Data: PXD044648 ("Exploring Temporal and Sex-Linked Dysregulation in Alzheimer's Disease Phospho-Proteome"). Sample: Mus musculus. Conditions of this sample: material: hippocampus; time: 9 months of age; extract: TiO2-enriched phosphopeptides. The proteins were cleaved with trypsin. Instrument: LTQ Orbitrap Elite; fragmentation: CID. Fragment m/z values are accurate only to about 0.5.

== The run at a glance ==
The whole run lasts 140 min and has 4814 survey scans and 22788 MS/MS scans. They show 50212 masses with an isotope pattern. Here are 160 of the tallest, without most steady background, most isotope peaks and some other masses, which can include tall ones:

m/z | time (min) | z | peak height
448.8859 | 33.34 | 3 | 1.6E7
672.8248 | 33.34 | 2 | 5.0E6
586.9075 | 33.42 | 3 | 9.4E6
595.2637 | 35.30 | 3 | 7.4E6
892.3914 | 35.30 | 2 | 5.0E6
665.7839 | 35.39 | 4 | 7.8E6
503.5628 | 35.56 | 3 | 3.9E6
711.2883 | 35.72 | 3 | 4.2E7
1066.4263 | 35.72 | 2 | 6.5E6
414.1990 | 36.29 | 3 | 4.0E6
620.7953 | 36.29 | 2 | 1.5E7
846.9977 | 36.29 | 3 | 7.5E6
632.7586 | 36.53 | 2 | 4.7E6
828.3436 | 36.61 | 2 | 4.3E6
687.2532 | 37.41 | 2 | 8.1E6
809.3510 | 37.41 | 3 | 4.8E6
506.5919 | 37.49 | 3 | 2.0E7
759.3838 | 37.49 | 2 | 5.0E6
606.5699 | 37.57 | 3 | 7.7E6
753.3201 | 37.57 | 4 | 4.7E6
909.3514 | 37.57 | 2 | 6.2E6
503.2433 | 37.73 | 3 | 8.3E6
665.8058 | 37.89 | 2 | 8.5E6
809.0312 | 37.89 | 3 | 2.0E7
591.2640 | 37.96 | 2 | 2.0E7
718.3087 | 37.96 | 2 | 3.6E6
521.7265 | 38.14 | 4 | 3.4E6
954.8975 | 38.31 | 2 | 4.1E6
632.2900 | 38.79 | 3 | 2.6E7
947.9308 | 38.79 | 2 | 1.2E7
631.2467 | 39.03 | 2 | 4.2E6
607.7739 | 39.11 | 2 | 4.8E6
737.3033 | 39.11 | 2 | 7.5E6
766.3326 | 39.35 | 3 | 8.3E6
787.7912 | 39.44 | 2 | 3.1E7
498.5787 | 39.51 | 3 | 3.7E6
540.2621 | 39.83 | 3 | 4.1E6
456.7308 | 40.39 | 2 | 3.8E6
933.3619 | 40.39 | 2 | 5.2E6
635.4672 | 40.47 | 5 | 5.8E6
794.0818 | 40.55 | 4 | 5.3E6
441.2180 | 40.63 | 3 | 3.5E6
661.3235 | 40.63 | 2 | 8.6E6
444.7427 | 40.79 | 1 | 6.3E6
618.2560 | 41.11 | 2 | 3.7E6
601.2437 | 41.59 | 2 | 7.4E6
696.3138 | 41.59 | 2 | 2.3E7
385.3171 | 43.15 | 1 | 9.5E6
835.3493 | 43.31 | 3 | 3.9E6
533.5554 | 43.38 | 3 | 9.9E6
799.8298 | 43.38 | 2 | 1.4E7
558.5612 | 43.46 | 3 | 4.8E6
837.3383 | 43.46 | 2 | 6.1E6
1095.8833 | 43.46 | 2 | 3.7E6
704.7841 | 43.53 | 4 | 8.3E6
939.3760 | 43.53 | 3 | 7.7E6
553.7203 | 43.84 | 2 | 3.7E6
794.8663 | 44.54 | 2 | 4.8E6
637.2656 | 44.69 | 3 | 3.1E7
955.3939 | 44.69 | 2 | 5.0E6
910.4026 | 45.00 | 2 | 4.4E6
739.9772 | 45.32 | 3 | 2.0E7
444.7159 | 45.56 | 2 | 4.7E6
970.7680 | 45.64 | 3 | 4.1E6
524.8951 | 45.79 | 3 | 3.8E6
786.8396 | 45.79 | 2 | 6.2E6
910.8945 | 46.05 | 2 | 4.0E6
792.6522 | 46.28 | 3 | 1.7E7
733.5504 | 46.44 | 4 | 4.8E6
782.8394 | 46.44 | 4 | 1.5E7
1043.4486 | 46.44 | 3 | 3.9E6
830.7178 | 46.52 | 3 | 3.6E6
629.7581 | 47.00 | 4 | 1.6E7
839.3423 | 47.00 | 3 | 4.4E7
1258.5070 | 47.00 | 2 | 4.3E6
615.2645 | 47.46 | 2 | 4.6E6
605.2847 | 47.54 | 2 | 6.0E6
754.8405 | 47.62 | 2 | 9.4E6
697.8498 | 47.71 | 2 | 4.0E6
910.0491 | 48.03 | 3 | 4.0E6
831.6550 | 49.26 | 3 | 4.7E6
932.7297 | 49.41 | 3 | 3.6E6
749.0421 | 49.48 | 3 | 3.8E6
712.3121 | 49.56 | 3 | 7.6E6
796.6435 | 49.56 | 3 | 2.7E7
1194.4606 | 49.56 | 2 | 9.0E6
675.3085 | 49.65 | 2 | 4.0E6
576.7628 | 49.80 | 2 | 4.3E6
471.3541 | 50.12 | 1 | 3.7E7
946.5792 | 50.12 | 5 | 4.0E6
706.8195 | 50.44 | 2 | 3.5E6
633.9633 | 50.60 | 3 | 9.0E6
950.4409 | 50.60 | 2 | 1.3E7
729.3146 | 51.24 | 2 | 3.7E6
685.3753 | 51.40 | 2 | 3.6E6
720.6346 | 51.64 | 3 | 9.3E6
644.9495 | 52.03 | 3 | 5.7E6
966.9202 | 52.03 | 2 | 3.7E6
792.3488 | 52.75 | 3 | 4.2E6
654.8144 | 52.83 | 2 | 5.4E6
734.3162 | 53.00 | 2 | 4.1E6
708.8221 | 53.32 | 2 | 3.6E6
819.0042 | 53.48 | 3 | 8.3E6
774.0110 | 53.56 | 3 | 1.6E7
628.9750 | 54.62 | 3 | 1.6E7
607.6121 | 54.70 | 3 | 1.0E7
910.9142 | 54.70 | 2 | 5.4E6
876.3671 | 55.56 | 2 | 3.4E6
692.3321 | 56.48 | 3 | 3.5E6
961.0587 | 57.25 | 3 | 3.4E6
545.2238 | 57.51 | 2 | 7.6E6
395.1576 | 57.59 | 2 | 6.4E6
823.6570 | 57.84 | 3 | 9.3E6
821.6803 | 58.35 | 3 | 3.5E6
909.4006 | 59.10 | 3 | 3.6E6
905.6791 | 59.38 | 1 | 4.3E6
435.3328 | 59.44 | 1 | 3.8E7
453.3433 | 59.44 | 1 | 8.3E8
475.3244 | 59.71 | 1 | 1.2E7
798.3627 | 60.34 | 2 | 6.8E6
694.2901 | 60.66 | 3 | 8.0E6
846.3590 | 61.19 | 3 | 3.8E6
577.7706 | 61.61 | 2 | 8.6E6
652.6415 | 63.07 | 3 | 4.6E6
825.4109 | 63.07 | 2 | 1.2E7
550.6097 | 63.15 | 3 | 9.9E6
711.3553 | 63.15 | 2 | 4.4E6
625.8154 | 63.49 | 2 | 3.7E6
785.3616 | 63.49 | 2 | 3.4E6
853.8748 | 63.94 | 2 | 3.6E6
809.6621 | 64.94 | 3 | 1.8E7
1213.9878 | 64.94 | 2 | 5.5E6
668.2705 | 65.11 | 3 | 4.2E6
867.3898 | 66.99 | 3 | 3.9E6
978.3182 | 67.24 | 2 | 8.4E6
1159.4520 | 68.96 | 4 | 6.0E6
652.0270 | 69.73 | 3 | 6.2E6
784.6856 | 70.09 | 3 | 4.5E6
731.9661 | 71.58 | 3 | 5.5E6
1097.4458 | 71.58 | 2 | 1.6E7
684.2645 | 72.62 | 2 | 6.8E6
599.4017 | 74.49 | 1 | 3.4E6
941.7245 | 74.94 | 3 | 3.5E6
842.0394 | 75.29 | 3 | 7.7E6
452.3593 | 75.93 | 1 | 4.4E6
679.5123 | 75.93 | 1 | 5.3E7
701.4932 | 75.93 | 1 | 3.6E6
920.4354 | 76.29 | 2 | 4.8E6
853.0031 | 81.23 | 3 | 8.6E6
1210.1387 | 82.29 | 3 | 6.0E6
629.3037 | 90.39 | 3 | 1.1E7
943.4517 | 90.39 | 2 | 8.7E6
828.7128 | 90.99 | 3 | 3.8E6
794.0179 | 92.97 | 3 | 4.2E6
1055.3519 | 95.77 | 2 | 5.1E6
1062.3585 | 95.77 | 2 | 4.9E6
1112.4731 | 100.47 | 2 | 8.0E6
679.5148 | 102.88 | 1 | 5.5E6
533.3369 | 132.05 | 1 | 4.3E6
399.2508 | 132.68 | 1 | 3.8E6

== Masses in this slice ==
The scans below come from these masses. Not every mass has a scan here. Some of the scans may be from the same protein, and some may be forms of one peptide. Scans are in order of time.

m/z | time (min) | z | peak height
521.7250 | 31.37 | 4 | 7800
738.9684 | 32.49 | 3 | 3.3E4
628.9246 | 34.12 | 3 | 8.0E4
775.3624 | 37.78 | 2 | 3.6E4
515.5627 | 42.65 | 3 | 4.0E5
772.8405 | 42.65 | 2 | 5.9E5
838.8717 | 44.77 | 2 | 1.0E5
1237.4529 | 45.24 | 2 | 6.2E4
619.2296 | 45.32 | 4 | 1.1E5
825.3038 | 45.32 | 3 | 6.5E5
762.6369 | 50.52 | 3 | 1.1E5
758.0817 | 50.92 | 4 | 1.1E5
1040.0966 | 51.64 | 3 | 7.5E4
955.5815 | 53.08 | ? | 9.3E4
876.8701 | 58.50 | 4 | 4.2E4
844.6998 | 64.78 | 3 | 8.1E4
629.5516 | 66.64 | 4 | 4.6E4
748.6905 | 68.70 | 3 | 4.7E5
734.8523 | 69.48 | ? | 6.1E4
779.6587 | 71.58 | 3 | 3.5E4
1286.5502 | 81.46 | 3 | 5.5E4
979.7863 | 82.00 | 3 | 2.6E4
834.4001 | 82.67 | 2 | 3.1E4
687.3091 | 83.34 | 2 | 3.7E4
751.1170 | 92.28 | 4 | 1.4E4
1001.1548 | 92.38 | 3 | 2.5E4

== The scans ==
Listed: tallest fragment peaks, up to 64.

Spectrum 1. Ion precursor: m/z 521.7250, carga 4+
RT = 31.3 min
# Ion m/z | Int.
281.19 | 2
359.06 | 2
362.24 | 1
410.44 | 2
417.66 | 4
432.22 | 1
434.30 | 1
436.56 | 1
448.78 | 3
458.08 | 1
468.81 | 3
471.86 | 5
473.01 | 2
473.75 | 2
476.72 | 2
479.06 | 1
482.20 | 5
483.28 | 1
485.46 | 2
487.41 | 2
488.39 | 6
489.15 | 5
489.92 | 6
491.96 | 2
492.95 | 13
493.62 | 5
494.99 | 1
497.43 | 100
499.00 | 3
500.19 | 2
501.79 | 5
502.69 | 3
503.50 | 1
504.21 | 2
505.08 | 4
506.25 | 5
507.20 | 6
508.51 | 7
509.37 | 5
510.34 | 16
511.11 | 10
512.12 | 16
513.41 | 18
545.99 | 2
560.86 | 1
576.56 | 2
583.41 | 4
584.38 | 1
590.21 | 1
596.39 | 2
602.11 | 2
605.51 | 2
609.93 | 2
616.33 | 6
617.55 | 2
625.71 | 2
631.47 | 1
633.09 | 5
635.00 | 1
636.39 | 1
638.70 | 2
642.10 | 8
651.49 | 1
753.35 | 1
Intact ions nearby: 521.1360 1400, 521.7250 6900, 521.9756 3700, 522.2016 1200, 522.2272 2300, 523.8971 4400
Peak assignments: 482.20 (y8^2+), 512.12 (b9-H3PO4^2+), 497.43 (precursor-H3PO4^4+)
Candidates, best first: {"THS(ph)REQSSQESGEETRR": "45%", "T(ph)HSREQSSQESGEETRR": "45%"}
Same sequence; the site is what is uncertain.
Source protein: Secretogranin-1 (Chgb, P16014)

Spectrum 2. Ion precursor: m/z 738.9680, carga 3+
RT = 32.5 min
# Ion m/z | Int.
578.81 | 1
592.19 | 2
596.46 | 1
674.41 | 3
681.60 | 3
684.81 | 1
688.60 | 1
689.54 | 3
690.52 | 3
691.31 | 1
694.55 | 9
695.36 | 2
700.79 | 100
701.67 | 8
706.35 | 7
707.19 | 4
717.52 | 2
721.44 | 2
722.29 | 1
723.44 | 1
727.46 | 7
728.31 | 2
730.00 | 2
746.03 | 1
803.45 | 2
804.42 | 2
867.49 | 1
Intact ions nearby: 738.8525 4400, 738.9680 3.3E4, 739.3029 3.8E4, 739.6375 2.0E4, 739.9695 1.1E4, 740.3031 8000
Peak assignments: 674.41 (y12^2+)
Candidates, best first: {"QAS(ph)DKEERPSQGDDSENSR": "85%"}
Source protein: Afadin (Afdn, Q9QZQ1)

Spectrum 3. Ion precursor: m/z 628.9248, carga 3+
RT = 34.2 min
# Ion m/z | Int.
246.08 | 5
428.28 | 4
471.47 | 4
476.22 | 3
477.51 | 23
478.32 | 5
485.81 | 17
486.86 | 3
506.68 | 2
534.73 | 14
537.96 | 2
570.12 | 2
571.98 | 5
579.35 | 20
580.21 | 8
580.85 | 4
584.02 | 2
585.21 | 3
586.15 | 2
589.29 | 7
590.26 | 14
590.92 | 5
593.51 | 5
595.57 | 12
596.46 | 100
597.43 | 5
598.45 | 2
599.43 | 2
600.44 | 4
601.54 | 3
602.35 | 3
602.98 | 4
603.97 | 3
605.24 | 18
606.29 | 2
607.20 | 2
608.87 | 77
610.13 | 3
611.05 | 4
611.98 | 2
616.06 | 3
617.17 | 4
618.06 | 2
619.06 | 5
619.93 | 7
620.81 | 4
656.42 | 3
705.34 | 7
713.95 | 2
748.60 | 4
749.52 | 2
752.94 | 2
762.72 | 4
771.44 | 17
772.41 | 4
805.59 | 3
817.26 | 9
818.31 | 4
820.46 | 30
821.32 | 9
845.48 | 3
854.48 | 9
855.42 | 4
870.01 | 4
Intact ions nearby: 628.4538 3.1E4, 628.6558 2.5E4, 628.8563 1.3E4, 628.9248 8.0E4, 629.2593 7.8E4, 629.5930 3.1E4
Peak assignments: 246.08 (y2), 817.26 (y7), 477.51 (b7^2+), 534.73 (b8^2+), 762.72 (b12^2+), 820.46 (b13^2+), 428.28 (b7-H3PO4^2+), 485.81 (b8-H3PO4^2+), 656.42 (b11-H3PO4^2+), 713.95 (b12-H3PO4^2+), 771.44 (b13-H3PO4^2+), 596.46 (precursor-H3PO4^3+), 818.31 (y7 isotope)
Candidates, best first: {"RESRQES(ph)DPEDDDVK": "70%", "RES(ph)RQESDPEDDDVK": "25%"}
Same sequence; the site is what is uncertain.
Source protein: Pinin (Pnn, O35691)

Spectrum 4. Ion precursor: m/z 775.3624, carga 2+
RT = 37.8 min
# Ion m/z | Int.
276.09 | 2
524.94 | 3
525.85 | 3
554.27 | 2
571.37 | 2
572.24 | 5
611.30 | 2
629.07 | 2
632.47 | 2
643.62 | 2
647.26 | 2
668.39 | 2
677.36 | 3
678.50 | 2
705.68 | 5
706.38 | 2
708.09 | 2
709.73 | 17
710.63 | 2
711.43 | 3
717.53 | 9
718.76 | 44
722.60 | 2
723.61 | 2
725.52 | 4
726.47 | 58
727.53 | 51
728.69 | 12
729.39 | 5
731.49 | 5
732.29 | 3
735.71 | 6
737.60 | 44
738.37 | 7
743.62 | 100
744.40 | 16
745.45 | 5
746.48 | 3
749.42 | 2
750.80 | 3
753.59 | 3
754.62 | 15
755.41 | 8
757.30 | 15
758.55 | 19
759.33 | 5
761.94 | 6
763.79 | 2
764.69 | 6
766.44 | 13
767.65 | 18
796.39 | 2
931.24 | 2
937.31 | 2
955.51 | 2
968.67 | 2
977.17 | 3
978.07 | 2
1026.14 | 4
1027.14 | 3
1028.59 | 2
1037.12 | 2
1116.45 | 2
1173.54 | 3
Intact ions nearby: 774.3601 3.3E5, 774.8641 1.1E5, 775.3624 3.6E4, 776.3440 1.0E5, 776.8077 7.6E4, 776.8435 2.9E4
Peak assignments: none
Candidates, best first: unidentified

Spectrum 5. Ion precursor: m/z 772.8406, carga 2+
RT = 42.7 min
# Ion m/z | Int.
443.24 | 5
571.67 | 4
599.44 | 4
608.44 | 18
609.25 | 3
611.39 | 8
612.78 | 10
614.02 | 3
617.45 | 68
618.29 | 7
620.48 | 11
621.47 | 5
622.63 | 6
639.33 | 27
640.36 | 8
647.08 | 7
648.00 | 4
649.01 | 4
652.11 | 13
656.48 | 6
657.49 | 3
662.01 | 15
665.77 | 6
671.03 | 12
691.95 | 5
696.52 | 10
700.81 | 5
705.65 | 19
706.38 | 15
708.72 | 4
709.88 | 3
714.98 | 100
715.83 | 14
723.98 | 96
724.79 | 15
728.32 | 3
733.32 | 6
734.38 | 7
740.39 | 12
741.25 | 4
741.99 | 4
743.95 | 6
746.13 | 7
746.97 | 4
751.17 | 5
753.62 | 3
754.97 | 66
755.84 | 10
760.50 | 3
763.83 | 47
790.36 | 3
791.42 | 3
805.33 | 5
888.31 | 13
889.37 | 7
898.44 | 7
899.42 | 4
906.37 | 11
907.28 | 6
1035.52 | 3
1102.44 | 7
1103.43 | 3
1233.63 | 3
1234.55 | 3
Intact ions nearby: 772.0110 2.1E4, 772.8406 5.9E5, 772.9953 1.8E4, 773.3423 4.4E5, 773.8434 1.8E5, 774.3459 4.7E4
Peak assignments: 443.24 (y4), 639.33 (y6), 740.39 (y7), 898.44 (y9), 1035.52 (y10), 1233.63 (y12), 617.45 (y12^2+), 734.38 (b7), 805.33 (b8), 906.37 (b9), 1102.44 (b11), 620.48 (b12^2+), 671.03 (b13^2+), 608.44 (y12-H2O^2+), 652.11 (y13-H3PO4^2+), 888.31 (b9-H2O), 723.98 (precursor-H3PO4^2+), 763.83 (precursor-H2O^2+), 640.36 (y6 isotope), 741.25 (y7 isotope), 889.37 (b9-H2O isotope), 899.42 (y9 isotope), 907.28 (b9 isotope), 1103.43 (b11 isotope)
Candidates, best first: {"GSS(ph)PTHSATPVHTSV": "95%"}
Source protein: Phosphatidylinositol-3-phosphate phosphatase MTMR1 (Mtmr1, Q9Z2C4)

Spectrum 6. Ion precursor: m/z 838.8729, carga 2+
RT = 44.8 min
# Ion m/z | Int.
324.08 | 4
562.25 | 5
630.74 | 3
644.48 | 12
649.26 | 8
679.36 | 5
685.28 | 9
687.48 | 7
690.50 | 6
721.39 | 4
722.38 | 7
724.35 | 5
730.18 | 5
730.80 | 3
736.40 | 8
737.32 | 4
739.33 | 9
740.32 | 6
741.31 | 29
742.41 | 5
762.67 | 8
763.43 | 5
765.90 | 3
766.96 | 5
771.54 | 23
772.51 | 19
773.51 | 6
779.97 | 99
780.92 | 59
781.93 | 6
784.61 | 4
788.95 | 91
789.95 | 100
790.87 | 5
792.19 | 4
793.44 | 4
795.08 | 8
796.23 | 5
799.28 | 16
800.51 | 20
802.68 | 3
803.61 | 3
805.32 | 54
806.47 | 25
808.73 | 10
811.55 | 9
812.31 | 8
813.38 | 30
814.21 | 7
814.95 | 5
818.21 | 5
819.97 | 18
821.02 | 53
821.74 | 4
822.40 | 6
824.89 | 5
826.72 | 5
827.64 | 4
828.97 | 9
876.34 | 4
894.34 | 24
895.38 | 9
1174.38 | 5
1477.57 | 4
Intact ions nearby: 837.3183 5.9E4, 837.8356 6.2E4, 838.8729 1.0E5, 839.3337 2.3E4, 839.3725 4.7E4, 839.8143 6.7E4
Peak assignments: 562.25 (y5), 649.26 (y6), 736.40 (y7), 894.34 (y9), 1477.57 (y14), 739.33 (y14^2+), 876.34 (y9-H2O), 690.50 (y14-H3PO4^2+), 685.28 (b7-H3PO4), 822.40 (b8-H2O), 789.95 (precursor-H3PO4^2+), 737.32 (y7 isotope), 895.38 (y9 isotope)
Candidates, best first: {"AQSTDS(ph)LGTSSSLQSK": "85%", "AQS(ph)TDSLGTSSSLQSK": "5%"}
Same sequence; the site is what is uncertain.
Source protein: Rab GTPase-binding effector protein 1 (Rabep1, O35551)

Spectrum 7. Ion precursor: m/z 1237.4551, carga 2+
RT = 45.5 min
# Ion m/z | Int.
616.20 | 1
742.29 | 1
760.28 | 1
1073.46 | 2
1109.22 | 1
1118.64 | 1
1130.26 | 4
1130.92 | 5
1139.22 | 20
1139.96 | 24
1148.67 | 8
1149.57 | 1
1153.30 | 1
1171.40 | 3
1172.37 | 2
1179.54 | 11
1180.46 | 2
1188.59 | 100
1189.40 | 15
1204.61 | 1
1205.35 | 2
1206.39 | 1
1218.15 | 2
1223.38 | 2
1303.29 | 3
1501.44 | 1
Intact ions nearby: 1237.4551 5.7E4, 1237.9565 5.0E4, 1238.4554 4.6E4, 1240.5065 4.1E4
Peak assignments: 760.28 (y7), 616.20 (b5), 1303.29 (b10), 1073.46 (y10-H3PO4), 1205.35 (b10-H3PO4), 1501.44 (b12-H3PO4), 1188.59 (precursor-H3PO4^2+), 1206.39 (b10-H3PO4 isotope)
Candidates, best first: {"RIAC(cam)DEEFS(ph)DS(ph)EDEGEGGRR": "90%"}
Source protein: Histone deacetylase 2 (Hdac2, P70288)

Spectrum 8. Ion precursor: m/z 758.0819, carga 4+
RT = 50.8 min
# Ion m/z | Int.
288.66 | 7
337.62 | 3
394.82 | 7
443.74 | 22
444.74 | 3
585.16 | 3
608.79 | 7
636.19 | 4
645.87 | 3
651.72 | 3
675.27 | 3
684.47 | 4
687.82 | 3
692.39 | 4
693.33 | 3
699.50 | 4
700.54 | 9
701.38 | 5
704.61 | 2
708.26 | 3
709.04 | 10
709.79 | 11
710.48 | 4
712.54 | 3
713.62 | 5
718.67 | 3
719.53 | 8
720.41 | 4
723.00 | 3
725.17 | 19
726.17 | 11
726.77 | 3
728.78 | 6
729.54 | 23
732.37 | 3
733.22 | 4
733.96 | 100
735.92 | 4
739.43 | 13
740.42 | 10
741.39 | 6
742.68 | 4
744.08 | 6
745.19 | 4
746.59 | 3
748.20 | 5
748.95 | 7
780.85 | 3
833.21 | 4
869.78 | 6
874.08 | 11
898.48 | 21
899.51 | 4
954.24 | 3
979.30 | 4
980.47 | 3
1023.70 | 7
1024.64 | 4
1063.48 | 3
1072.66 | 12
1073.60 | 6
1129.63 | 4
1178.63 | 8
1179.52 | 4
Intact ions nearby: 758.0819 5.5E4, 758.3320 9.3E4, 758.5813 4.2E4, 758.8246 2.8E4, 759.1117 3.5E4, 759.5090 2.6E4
Peak assignments: 636.19 (y5), 979.30 (y8), 719.53 (y12^2+), 1072.66 (y18^2+), 1178.63 (y20^2+), 1129.63 (y20-H3PO4^2+), 288.66 (b5-H3PO4^2+), 394.82 (b7-H3PO4^2+), 443.74 (b7^2+ or b8-H3PO4^2+), 874.08 (y22^3+ or y23-H3PO4^3+), 733.96 (precursor-H3PO4^4+), 980.47 (y8 isotope)
Candidates, best first: {"RRPPS(ph)PDPNTKVS(ph)EEAESQQWDTSK": "30%", "RRPPS(ph)PDPNT(ph)KVSEEAESQQWDTSK": "20%", "RRPPS(ph)PDPNTKVSEEAESQQWDTS(ph)K": "15%", "RRPPS(ph)PDPNTKVSEEAES(ph)QQWDTSK": "10%"}
Same sequence; the site is what is uncertain.
Source protein: Spectrin beta chain, non-erythrocytic 1 (Sptbn1, Q62261), if the peptide is right

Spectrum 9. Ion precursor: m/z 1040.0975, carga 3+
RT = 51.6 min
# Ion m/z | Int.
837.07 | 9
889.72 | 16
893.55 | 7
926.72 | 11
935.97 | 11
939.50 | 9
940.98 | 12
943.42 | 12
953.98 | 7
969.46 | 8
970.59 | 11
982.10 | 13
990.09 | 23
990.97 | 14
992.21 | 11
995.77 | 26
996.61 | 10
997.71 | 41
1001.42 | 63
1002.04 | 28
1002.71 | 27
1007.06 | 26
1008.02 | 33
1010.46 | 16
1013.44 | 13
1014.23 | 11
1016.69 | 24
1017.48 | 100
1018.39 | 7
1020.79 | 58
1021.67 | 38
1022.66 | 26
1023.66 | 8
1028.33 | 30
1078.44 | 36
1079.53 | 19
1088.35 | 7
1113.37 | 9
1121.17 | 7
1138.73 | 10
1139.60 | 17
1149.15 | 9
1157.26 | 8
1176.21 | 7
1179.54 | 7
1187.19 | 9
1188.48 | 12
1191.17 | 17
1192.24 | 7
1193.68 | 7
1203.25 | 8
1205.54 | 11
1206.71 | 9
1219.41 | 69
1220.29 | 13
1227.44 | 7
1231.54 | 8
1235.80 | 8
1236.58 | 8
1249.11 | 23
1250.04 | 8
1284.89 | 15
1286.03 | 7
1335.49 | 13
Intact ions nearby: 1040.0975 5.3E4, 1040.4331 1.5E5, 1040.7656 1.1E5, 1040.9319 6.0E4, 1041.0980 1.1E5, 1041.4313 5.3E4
Peak assignments: 837.07 (y16^2+), 935.97 (y18^2+), 1078.44 (y21^2+), 1205.54 (y23^2+), 1249.11 (y24^2+)
Candidates, best first: {"SSSSTTASSS(ph)PSTVVHSAHSEAADSTEMGDK": "55%", "SSSSTTASS(ph)SPSTVVHSAHSEAADSTEMGDK": "10%", "S(ph)SSSTTASSSPSTVVHSAHSEAADSTEMGDK": "10%", "SSSSTTAS(ph)SSPSTVVHSAHSEAADSTEMGDK": "5%"}
Same sequence; the site is what is uncertain.
Source protein: MAP kinase-activating death domain protein (Madd, Q80U28), if the peptide is right

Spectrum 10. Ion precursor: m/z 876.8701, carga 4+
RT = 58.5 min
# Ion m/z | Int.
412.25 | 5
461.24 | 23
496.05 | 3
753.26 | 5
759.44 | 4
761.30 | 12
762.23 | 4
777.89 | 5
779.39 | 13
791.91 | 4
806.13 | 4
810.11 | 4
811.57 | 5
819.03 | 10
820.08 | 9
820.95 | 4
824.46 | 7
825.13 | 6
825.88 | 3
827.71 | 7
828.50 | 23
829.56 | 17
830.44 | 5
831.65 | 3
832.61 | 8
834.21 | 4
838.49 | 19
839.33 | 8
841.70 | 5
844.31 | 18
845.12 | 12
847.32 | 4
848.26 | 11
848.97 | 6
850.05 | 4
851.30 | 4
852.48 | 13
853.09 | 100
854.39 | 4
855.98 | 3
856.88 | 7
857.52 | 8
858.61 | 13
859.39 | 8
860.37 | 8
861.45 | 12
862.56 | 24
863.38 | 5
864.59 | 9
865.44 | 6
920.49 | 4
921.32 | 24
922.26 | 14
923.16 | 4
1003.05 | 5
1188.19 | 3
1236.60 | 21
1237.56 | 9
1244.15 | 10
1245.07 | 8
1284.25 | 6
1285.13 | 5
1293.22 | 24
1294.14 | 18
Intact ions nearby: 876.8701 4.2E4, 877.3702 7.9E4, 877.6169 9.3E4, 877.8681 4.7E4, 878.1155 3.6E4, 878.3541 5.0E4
Peak assignments: 496.05 (y4), 753.26 (y6), 824.46 (y7), 921.32 (y8), 461.24 (y8^2+), 864.59 (y15^2+), 1003.05 (b18^2+), 412.25 (y8-H3PO4^2+), 852.48 (precursor-H3PO4^4+), 922.26 (y8 isotope)
Candidates, best first: {"VSEEAESQQWDTSKGDQVS(ph)QNGLPAEQGS(ph)PR": "45%", "VS(ph)EEAESQQWDTSKGDQVSQNGLPAEQGS(ph)PR": "10%", "VSEEAESQQWDTS(ph)KGDQVSQNGLPAEQGS(ph)PR": "10%", "VSEEAES(ph)QQWDTSKGDQVSQNGLPAEQGS(ph)PR": "10%"}
Same sequence; the site is what is uncertain.
Source protein: Spectrin beta chain, non-erythrocytic 1 (Sptbn1, Q62261)

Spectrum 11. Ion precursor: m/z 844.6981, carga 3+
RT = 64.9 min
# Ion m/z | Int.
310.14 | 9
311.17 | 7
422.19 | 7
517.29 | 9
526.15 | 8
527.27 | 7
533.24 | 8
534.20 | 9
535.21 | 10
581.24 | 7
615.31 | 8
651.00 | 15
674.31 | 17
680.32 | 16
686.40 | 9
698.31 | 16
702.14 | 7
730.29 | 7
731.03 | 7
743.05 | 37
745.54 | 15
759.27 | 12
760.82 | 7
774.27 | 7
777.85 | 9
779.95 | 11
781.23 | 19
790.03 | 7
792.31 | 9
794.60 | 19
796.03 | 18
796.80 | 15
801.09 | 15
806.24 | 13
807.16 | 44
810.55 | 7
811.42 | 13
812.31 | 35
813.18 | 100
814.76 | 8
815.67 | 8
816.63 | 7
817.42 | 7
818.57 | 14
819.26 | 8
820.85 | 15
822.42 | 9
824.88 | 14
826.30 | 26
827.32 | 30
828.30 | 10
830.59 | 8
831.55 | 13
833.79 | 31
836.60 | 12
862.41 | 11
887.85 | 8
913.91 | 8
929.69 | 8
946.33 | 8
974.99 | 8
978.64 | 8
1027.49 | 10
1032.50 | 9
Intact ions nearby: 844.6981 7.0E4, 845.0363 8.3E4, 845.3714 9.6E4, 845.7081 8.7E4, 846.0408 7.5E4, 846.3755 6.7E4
Peak assignments: 534.20 (y6), 1032.50 (y10), 781.23 (b8-H3PO4), 686.40 (y14^2+ or b14^2+), 827.32 (b17^2+ or y17^2+)
Candidates, best first: {"S(ph)SPN(deam)VANQPPSPGGKGPY(ph)TSGTAAK via the M+1 peak": "15%", "S(ph)SPNVAN(deam)QPPSPGGKGPY(ph)TSGTAAK via the M+1 peak": "10%", "QTEGTYRPS(ph)SEEQFSHAAAEAR": "5%"}
Source protein: Afadin (Afdn, Q9QZQ1), if the peptide is right

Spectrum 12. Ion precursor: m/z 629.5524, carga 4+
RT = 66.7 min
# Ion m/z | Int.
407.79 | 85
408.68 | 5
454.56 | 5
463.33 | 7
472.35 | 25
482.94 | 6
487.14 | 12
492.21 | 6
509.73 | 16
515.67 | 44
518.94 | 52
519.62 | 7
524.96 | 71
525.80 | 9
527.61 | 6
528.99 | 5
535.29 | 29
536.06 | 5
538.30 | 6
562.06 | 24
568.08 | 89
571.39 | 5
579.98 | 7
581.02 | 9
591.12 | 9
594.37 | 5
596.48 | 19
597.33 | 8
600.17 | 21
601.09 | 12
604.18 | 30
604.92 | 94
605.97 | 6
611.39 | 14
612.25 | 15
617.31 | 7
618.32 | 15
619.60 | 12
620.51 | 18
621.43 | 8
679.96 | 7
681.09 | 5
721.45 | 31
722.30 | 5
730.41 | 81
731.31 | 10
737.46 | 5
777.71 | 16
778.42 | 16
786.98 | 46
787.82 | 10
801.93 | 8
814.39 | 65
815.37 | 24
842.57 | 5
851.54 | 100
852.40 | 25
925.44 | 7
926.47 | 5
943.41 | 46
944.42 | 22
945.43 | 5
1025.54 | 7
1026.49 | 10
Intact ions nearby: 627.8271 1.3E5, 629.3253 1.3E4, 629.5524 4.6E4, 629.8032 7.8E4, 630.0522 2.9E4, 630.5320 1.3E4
Peak assignments: 618.32 (y5), 814.39 (y7), 943.41 (y8), 472.35 (y8^2+), 604.18 (b6), 730.41 (b13^2+), 786.98 (b14^2+), 524.96 (b14^3+), 925.44 (y8-H2O), 721.45 (b13-H2O^2+), 487.14 (y4-NH3 or b13^3+), 604.92 (precursor-H3PO4^4+), 944.42 (y8 isotope)
Candidates, best first: {"DRSSSAPNVHINT(ph)IEPVNIDEK": "35%", "DRSSS(ph)APNVHINTIEPVNIDEK": "25%", "DRSS(ph)SAPNVHINTIEPVNIDEK": "15%", "DRS(ph)SSAPNVHINTIEPVNIDEK": "15%"}
Same sequence; the site is what is uncertain.
Source protein: a variant or close relative of Serine/threonine-protein kinase B-raf (Braf, P28028)

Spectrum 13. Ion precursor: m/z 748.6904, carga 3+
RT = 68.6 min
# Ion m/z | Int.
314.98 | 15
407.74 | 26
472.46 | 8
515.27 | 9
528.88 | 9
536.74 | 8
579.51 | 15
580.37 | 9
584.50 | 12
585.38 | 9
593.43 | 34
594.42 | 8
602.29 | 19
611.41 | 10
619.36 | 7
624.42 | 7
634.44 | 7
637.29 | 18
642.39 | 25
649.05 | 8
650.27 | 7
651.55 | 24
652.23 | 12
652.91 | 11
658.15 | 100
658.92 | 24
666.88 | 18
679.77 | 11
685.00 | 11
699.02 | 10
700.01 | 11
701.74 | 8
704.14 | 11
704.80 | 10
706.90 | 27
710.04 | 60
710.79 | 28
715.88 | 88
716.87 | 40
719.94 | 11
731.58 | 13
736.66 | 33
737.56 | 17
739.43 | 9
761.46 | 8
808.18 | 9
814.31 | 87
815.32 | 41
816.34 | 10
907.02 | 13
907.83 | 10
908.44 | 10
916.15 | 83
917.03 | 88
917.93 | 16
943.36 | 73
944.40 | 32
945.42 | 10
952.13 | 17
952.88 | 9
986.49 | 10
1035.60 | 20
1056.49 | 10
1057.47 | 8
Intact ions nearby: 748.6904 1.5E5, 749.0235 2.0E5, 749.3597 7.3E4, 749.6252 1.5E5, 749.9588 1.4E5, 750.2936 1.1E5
Peak assignments: 814.31 (y7), 407.74 (y7^2+), 943.36 (y8), 472.46 (y8^2+), 1056.49 (y9), 528.88 (y9^2+), 579.51 (y10^2+), 761.46 (y13^2+), 952.13 (y17^2+), 1035.60 (y18^2+), 719.94 (y19^3+), 624.42 (b6), 651.55 (b12^2+), 602.29 (b12-H3PO4^2+), 642.39 (b12-H2O^2+), 666.88 (b13-H3PO4^2+), 815.32 (y7 isotope), 944.40 (y8 isotope), 1057.47 (y9 isotope)
Candidates, best first: {"SSS(ph)APNVHINTIEPVNIDEK": "65%", "S(ph)SSAPNVHINTIEPVNIDEK": "15%", "SS(ph)SAPNVHINTIEPVNIDEK": "10%"}
Same sequence; the site is what is uncertain.
Source protein: a variant or close relative of Serine/threonine-protein kinase B-raf (Braf, P28028)

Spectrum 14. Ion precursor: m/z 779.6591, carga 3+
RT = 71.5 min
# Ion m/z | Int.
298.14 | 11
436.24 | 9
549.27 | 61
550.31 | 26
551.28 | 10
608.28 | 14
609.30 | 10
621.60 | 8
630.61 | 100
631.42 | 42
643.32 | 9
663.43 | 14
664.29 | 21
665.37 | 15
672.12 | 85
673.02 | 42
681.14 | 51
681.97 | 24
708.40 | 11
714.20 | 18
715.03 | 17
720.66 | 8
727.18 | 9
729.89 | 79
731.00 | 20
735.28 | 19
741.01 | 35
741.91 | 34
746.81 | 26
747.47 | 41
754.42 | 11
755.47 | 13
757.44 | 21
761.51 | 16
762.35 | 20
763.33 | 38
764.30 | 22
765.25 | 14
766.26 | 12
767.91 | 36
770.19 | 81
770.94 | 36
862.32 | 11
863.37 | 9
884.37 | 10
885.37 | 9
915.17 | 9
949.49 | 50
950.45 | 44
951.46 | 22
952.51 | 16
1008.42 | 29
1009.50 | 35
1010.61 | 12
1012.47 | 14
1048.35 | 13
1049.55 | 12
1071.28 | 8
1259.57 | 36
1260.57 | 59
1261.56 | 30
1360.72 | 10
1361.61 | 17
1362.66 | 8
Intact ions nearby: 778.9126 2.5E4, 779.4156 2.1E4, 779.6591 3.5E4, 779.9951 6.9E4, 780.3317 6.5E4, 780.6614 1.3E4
Peak assignments: 643.32 (y5), 884.37 (y7), 1012.47 (y8), 915.17 (y15^2+), 436.24 (b7^2+), 663.43 (b11^2+), 727.18 (b12^2+), 949.49 (y16-H3PO4^2+), 747.47 (precursor-H3PO4^3+)
Candidates, best first: {"S(ph)SSS(ph)PQHLNVQQLQDMYSK": "40%", "SSS(ph)S(ph)PQHLNVQQLQDMYSK": "20%", "SS(ph)SS(ph)PQHLNVQQLQDMYSK": "20%"}
Same sequence; the site is what is uncertain.
Source protein: Potassium voltage-gated channel subfamily B member 1 (Kcnb1, Q03717), if the peptide is right

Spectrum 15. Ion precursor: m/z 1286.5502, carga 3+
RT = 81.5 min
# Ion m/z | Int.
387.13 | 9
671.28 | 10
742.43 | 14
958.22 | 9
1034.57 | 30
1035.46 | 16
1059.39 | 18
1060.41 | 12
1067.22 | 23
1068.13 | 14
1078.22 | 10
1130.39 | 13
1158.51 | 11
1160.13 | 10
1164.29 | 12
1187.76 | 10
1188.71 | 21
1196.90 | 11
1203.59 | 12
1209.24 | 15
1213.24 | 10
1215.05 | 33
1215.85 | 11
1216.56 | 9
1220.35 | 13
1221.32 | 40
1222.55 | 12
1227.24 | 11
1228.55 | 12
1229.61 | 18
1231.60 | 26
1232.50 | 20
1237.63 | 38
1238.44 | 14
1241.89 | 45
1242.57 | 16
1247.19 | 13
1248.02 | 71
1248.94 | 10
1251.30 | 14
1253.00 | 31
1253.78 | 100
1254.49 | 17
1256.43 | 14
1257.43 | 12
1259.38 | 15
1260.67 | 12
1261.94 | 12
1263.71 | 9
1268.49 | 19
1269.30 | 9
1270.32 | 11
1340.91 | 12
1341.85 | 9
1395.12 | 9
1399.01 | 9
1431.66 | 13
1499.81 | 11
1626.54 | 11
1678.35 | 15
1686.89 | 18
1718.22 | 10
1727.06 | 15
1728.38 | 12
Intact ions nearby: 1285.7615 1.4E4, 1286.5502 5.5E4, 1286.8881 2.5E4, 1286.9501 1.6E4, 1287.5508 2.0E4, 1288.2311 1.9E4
Peak assignments: 387.13 (y3), 671.28 (y6), 742.43 (y7), 958.22 (y9), 1059.39 (y10), 1130.39 (y11), 1231.60 (y12), 1431.66 (y14), 1216.56 (b11), 1248.02 (b22-H2O^2+), 1253.78 (precursor-H3PO4^3+), 1060.41 (y10 isotope), 1232.50 (y12 isotope)
Candidates, best first: {"QEKS(ph)SDASSESVQTVS(ph)QMEVQSLTATSEAANVPDR via the M+1 peak": "10%", "QEKSS(ph)DASSESVQTVS(ph)QMEVQSLTATSEAANVPDR via the M+1 peak": "10%", "QEKSSDAS(ph)SESVQTVS(ph)QMEVQSLTATSEAANVPDR via the M+1 peak": "10%", "QEKSSDASS(ph)ESVQTVS(ph)QMEVQSLTATSEAANVPDR via the M+1 peak": "10%"}
Same sequence; the site is what is uncertain.
Source protein: Oxidation resistance protein 1 (Oxr1, Q4KMM3), if the peptide is right

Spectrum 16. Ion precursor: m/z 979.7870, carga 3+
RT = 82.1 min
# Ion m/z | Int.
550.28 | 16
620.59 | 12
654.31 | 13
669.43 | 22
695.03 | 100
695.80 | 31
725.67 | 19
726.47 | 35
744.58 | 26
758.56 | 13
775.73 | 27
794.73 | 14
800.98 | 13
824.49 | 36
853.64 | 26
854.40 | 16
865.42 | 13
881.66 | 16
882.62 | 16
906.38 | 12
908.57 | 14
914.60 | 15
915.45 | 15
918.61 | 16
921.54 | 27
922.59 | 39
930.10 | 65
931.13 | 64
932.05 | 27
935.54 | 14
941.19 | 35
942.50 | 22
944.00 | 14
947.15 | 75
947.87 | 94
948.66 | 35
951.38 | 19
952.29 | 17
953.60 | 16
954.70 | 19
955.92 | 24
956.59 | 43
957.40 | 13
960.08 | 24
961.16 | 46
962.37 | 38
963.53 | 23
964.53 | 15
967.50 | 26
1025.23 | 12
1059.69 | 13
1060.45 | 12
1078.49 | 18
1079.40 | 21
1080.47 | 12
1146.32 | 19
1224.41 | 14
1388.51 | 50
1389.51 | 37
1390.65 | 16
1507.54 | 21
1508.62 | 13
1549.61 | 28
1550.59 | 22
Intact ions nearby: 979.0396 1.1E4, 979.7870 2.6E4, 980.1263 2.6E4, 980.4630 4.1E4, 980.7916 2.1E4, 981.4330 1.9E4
Peak assignments: 915.45 (y9), 1388.51 (y13), 695.03 (y13^2+), 744.58 (y14^2+), 800.98 (y15^2+), 921.54 (y18^2+), 725.67 (b14^2+), 1549.61 (b15), 775.73 (b15^2+), 1079.40 (b10-NH3), 947.15 (precursor-H3PO4^3+), 1080.47 (b10-NH3 isotope), 1389.51 (y13 isotope), 1550.59 (b15 isotope)
Candidates, best first: {"QVS(ph)VTNDGSQLGALVPSEC(cam)GDLSDPALK": "55%", "QVSVT(ph)NDGSQLGALVPSEC(cam)GDLSDPALK": "25%", "QVSVTNDGS(ph)QLGALVPSEC(cam)GDLSDPALK": "10%"}
Same sequence; the site is what is uncertain.
Source protein: IQ motif and SEC7 domain-containing protein 1 (Iqsec1, Q8R0S2)

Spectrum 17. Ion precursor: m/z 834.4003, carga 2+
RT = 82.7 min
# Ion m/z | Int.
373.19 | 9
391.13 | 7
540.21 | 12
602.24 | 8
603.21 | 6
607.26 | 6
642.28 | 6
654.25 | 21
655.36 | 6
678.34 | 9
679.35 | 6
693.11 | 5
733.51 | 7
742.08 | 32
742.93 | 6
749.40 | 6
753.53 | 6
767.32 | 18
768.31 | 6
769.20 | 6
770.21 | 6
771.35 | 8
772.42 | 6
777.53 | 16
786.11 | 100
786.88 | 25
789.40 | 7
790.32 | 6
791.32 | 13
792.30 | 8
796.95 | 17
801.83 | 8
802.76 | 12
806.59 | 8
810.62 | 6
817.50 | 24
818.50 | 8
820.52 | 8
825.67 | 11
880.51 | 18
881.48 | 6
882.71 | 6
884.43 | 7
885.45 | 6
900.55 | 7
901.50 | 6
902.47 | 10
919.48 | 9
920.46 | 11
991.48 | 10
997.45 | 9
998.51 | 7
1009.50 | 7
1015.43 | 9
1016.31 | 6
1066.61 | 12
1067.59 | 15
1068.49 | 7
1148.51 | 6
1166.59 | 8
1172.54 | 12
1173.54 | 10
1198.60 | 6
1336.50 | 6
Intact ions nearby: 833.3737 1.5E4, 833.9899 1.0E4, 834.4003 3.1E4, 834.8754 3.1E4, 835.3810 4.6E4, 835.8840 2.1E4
Peak assignments: 391.13 (y3), 607.26 (y5), 678.34 (y6), 791.32 (y7), 919.48 (y9), 1066.61 (y10), 733.51 (y14^2+), 602.24 (b6), 749.40 (b7), 373.19 (y3-H2O), 902.47 (y9-NH3), 789.40 (b8-NH3), 825.67 (precursor-H2O^2+), 792.30 (y7 isotope)
Candidates, best first: {"DSDGQVFGALASEPFK": "90%"}
Source protein: Oxidation resistance protein 1 (Oxr1, Q4KMM3)

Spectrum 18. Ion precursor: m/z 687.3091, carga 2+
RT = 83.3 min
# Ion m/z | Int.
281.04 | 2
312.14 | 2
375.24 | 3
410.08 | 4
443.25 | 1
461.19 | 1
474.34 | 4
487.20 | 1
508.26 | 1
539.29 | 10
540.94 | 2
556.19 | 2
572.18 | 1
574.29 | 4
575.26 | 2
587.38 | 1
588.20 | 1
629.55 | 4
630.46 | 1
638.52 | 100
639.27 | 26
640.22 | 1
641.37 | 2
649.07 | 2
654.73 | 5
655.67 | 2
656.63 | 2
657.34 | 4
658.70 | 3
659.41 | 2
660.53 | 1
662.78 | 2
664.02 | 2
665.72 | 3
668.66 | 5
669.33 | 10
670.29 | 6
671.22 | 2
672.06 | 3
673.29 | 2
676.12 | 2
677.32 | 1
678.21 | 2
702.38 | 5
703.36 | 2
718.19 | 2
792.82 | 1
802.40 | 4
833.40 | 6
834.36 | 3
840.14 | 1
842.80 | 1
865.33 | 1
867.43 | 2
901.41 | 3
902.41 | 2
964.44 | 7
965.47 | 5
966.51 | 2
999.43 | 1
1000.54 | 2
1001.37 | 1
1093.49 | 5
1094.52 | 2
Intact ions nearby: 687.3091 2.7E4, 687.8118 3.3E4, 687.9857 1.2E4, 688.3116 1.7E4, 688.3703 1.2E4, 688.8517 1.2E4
Peak assignments: 375.24 (y3), 474.34 (y4), 702.38 (y6), 833.40 (y7), 964.44 (y8), 1093.49 (y9), 281.04 (b2), 410.08 (b3), 672.06 (b5), 312.14 (b3-H3PO4), 443.25 (b4-H3PO4), 574.29 (b5-H3PO4), 802.40 (b7-H3PO4), 901.41 (b8-H3PO4), 1000.54 (b9-H3PO4), 638.52 (precursor-H3PO4^2+), 575.26 (b5-H3PO4 isotope), 703.36 (y6 isotope), 834.36 (y7 isotope), 902.41 (b8-H3PO4 isotope), 965.47 (y8 isotope), 1001.37 (b9-H3PO4 isotope), 1094.52 (y9 isotope)
Candidates, best first: {"S(ph)IEMMDIVVEK": "99%"}
Source protein: Potassium voltage-gated channel subfamily B member 1 (Kcnb1, Q03717)

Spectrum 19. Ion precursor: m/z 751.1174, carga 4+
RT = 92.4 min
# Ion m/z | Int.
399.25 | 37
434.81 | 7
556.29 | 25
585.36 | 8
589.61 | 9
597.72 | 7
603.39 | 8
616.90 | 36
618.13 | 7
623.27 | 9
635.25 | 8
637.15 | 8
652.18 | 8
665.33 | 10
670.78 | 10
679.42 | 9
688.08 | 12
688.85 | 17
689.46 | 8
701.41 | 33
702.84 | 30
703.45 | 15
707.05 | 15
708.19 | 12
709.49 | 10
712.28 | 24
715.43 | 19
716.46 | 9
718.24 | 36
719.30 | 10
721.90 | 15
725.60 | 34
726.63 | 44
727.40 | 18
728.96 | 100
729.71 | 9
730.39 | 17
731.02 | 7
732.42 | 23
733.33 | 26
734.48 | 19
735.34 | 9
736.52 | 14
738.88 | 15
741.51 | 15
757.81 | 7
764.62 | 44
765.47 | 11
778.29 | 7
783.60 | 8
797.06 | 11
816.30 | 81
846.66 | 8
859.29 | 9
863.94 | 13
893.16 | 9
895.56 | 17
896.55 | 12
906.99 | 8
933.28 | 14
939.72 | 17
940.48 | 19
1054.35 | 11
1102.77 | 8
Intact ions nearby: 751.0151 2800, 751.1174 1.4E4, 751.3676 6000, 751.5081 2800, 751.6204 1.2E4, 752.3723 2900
Peak assignments: 603.39 (y5), 434.81 (y8^2+), 616.90 (y12^2+), 728.96 (y14^2+), 764.62 (y15^2+), 816.30 (y23^3+), 556.29 (b5), 895.56 (b8), 585.36 (y5-H2O), 635.25 (b6-H2O), 399.25 (y7^2+ or a4), 933.28 (y18^2+ or b18-H3PO4^2+), 1054.35 (y20^2+ or b21-H3PO4^2+), 726.63 (precursor-H3PO4^4+), 896.55 (b8 isotope)
Candidates, best first: {"ALELEPLELEGS(ph)LAGS(ph)PPGLAPPPPPHR": "99%"}
Source protein: Proline-rich protein 7 (Prr7, Q3V0I2)

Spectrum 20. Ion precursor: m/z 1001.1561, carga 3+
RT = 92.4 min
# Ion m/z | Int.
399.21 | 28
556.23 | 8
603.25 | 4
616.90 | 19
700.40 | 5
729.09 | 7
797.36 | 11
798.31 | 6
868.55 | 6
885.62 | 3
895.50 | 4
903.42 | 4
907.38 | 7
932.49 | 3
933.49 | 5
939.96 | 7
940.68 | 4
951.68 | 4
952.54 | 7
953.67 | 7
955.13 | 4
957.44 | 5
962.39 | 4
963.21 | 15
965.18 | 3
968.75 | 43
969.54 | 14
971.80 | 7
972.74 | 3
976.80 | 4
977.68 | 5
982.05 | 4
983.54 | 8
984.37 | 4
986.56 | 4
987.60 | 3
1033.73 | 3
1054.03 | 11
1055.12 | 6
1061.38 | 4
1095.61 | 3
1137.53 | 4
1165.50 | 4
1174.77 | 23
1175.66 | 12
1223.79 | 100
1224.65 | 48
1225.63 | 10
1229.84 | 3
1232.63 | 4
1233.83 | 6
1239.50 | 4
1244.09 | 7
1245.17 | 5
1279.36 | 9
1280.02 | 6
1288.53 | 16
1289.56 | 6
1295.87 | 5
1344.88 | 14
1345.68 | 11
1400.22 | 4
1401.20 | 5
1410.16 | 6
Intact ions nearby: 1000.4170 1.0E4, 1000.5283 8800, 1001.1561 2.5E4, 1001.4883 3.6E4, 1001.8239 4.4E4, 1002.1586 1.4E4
Same neutral mass as scan 19, at another charge and at about the same time. Recurring here: scan 19's b5, b8, y5 and y14^2+.
Peak assignments: 603.25 (y5), 797.36 (y7), 868.55 (y8), 1232.63 (y12), 729.09 (y14^2+), 1223.79 (y23^2+), 1344.88 (y25^2+), 556.23 (b5), 895.50 (b8), 1137.53 (b10), 1279.36 (y24-H2O^2+), 1295.87 (y25-H3PO4^2+), 399.21 (y7^2+ or a4), 1054.03 (y20^2+ or b21-H3PO4^2+), 1174.77 (y23-H3PO4^2+ or y22^2+), 1288.53 (y24^2+ or b25-H2O^2+), 968.75 (precursor-H3PO4^3+), 798.31 (y7 isotope)
Candidates, best first: {"ALELEPLELEGS(ph)LAGS(ph)PPGLAPPPPPHR": "90%"}
Source protein: Proline-rich protein 7 (Prr7, Q3V0I2)

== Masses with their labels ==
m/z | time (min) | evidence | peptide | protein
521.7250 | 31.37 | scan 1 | THS(ph)REQSSQESGEETRR (site uncertain) | Chgb
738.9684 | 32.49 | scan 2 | QAS(ph)DKEERPSQGDDSENSR | Afdn
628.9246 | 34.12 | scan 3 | RESRQES(ph)DPEDDDVK (site uncertain) | Pnn
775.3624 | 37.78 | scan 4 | unknown | -
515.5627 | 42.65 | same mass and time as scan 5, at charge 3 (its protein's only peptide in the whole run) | GSS(ph)PTHSATPVHTSV | Mtmr1 (rests on one peptide)
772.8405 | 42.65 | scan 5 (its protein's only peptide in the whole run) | GSS(ph)PTHSATPVHTSV | Mtmr1 (rests on one peptide)
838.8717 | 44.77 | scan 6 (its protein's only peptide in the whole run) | AQSTDS(ph)LGTSSSLQSK (site uncertain) | Rabep1 (rests on one peptide)
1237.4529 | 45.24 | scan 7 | RIAC(cam)DEEFS(ph)DS(ph)EDEGEGGRR | Hdac2
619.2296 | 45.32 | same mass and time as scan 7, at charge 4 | RIAC(cam)DEEFS(ph)DS(ph)EDEGEGGRR | Hdac2
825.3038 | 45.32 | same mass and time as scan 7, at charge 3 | RIAC(cam)DEEFS(ph)DS(ph)EDEGEGGRR | Hdac2
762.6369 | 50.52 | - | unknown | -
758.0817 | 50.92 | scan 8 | RRPPS(ph)PDPNTKVS(ph)EEAESQQWDTSK (only a guess) | Sptbn1, if the peptide is right
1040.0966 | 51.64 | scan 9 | SSSSTTASSS(ph)PSTVVHSAHSEAADSTEMGDK (uncertain) | Madd, if the peptide is right
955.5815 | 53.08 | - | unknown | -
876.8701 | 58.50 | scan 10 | VSEEAESQQWDTSKGDQVS(ph)QNGLPAEQGS(ph)PR (site uncertain) | Sptbn1
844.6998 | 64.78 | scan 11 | S(ph)SPN(deam)VANQPPSPGGKGPY(ph)TSGTAAK via the M+1 peak (only a guess) | Afdn, if the peptide is right
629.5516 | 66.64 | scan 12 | DRSSSAPNVHINT(ph)IEPVNIDEK (site uncertain) | a variant or close relative of Braf
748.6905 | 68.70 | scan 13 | SSS(ph)APNVHINTIEPVNIDEK (site uncertain) | a variant or close relative of Braf
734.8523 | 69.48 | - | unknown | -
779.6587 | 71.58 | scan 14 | S(ph)SSS(ph)PQHLNVQQLQDMYSK (only a guess) | Kcnb1, if the peptide is right
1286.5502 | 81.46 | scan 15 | QEKS(ph)SDASSESVQTVS(ph)QMEVQSLTATSEAANVPDR via the M+1 peak (only a guess) | Oxr1, if the peptide is right
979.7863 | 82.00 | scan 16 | QVS(ph)VTNDGSQLGALVPSEC(cam)GDLSDPALK (site uncertain) | Iqsec1
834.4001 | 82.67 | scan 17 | DSDGQVFGALASEPFK | Oxr1
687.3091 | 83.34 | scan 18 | S(ph)IEMMDIVVEK | Kcnb1
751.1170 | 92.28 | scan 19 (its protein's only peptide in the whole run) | ALELEPLELEGS(ph)LAGS(ph)PPGLAPPPPPHR | Prr7 (rests on one peptide)
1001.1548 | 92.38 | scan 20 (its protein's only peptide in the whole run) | ALELEPLELEGS(ph)LAGS(ph)PPGLAPPPPPHR | Prr7 (rests on one peptide)

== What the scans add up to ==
- Scans 12 and 13: 2 peptides of Serine/threonine-protein kinase B-raf (Braf, P28028) or of its close relatives.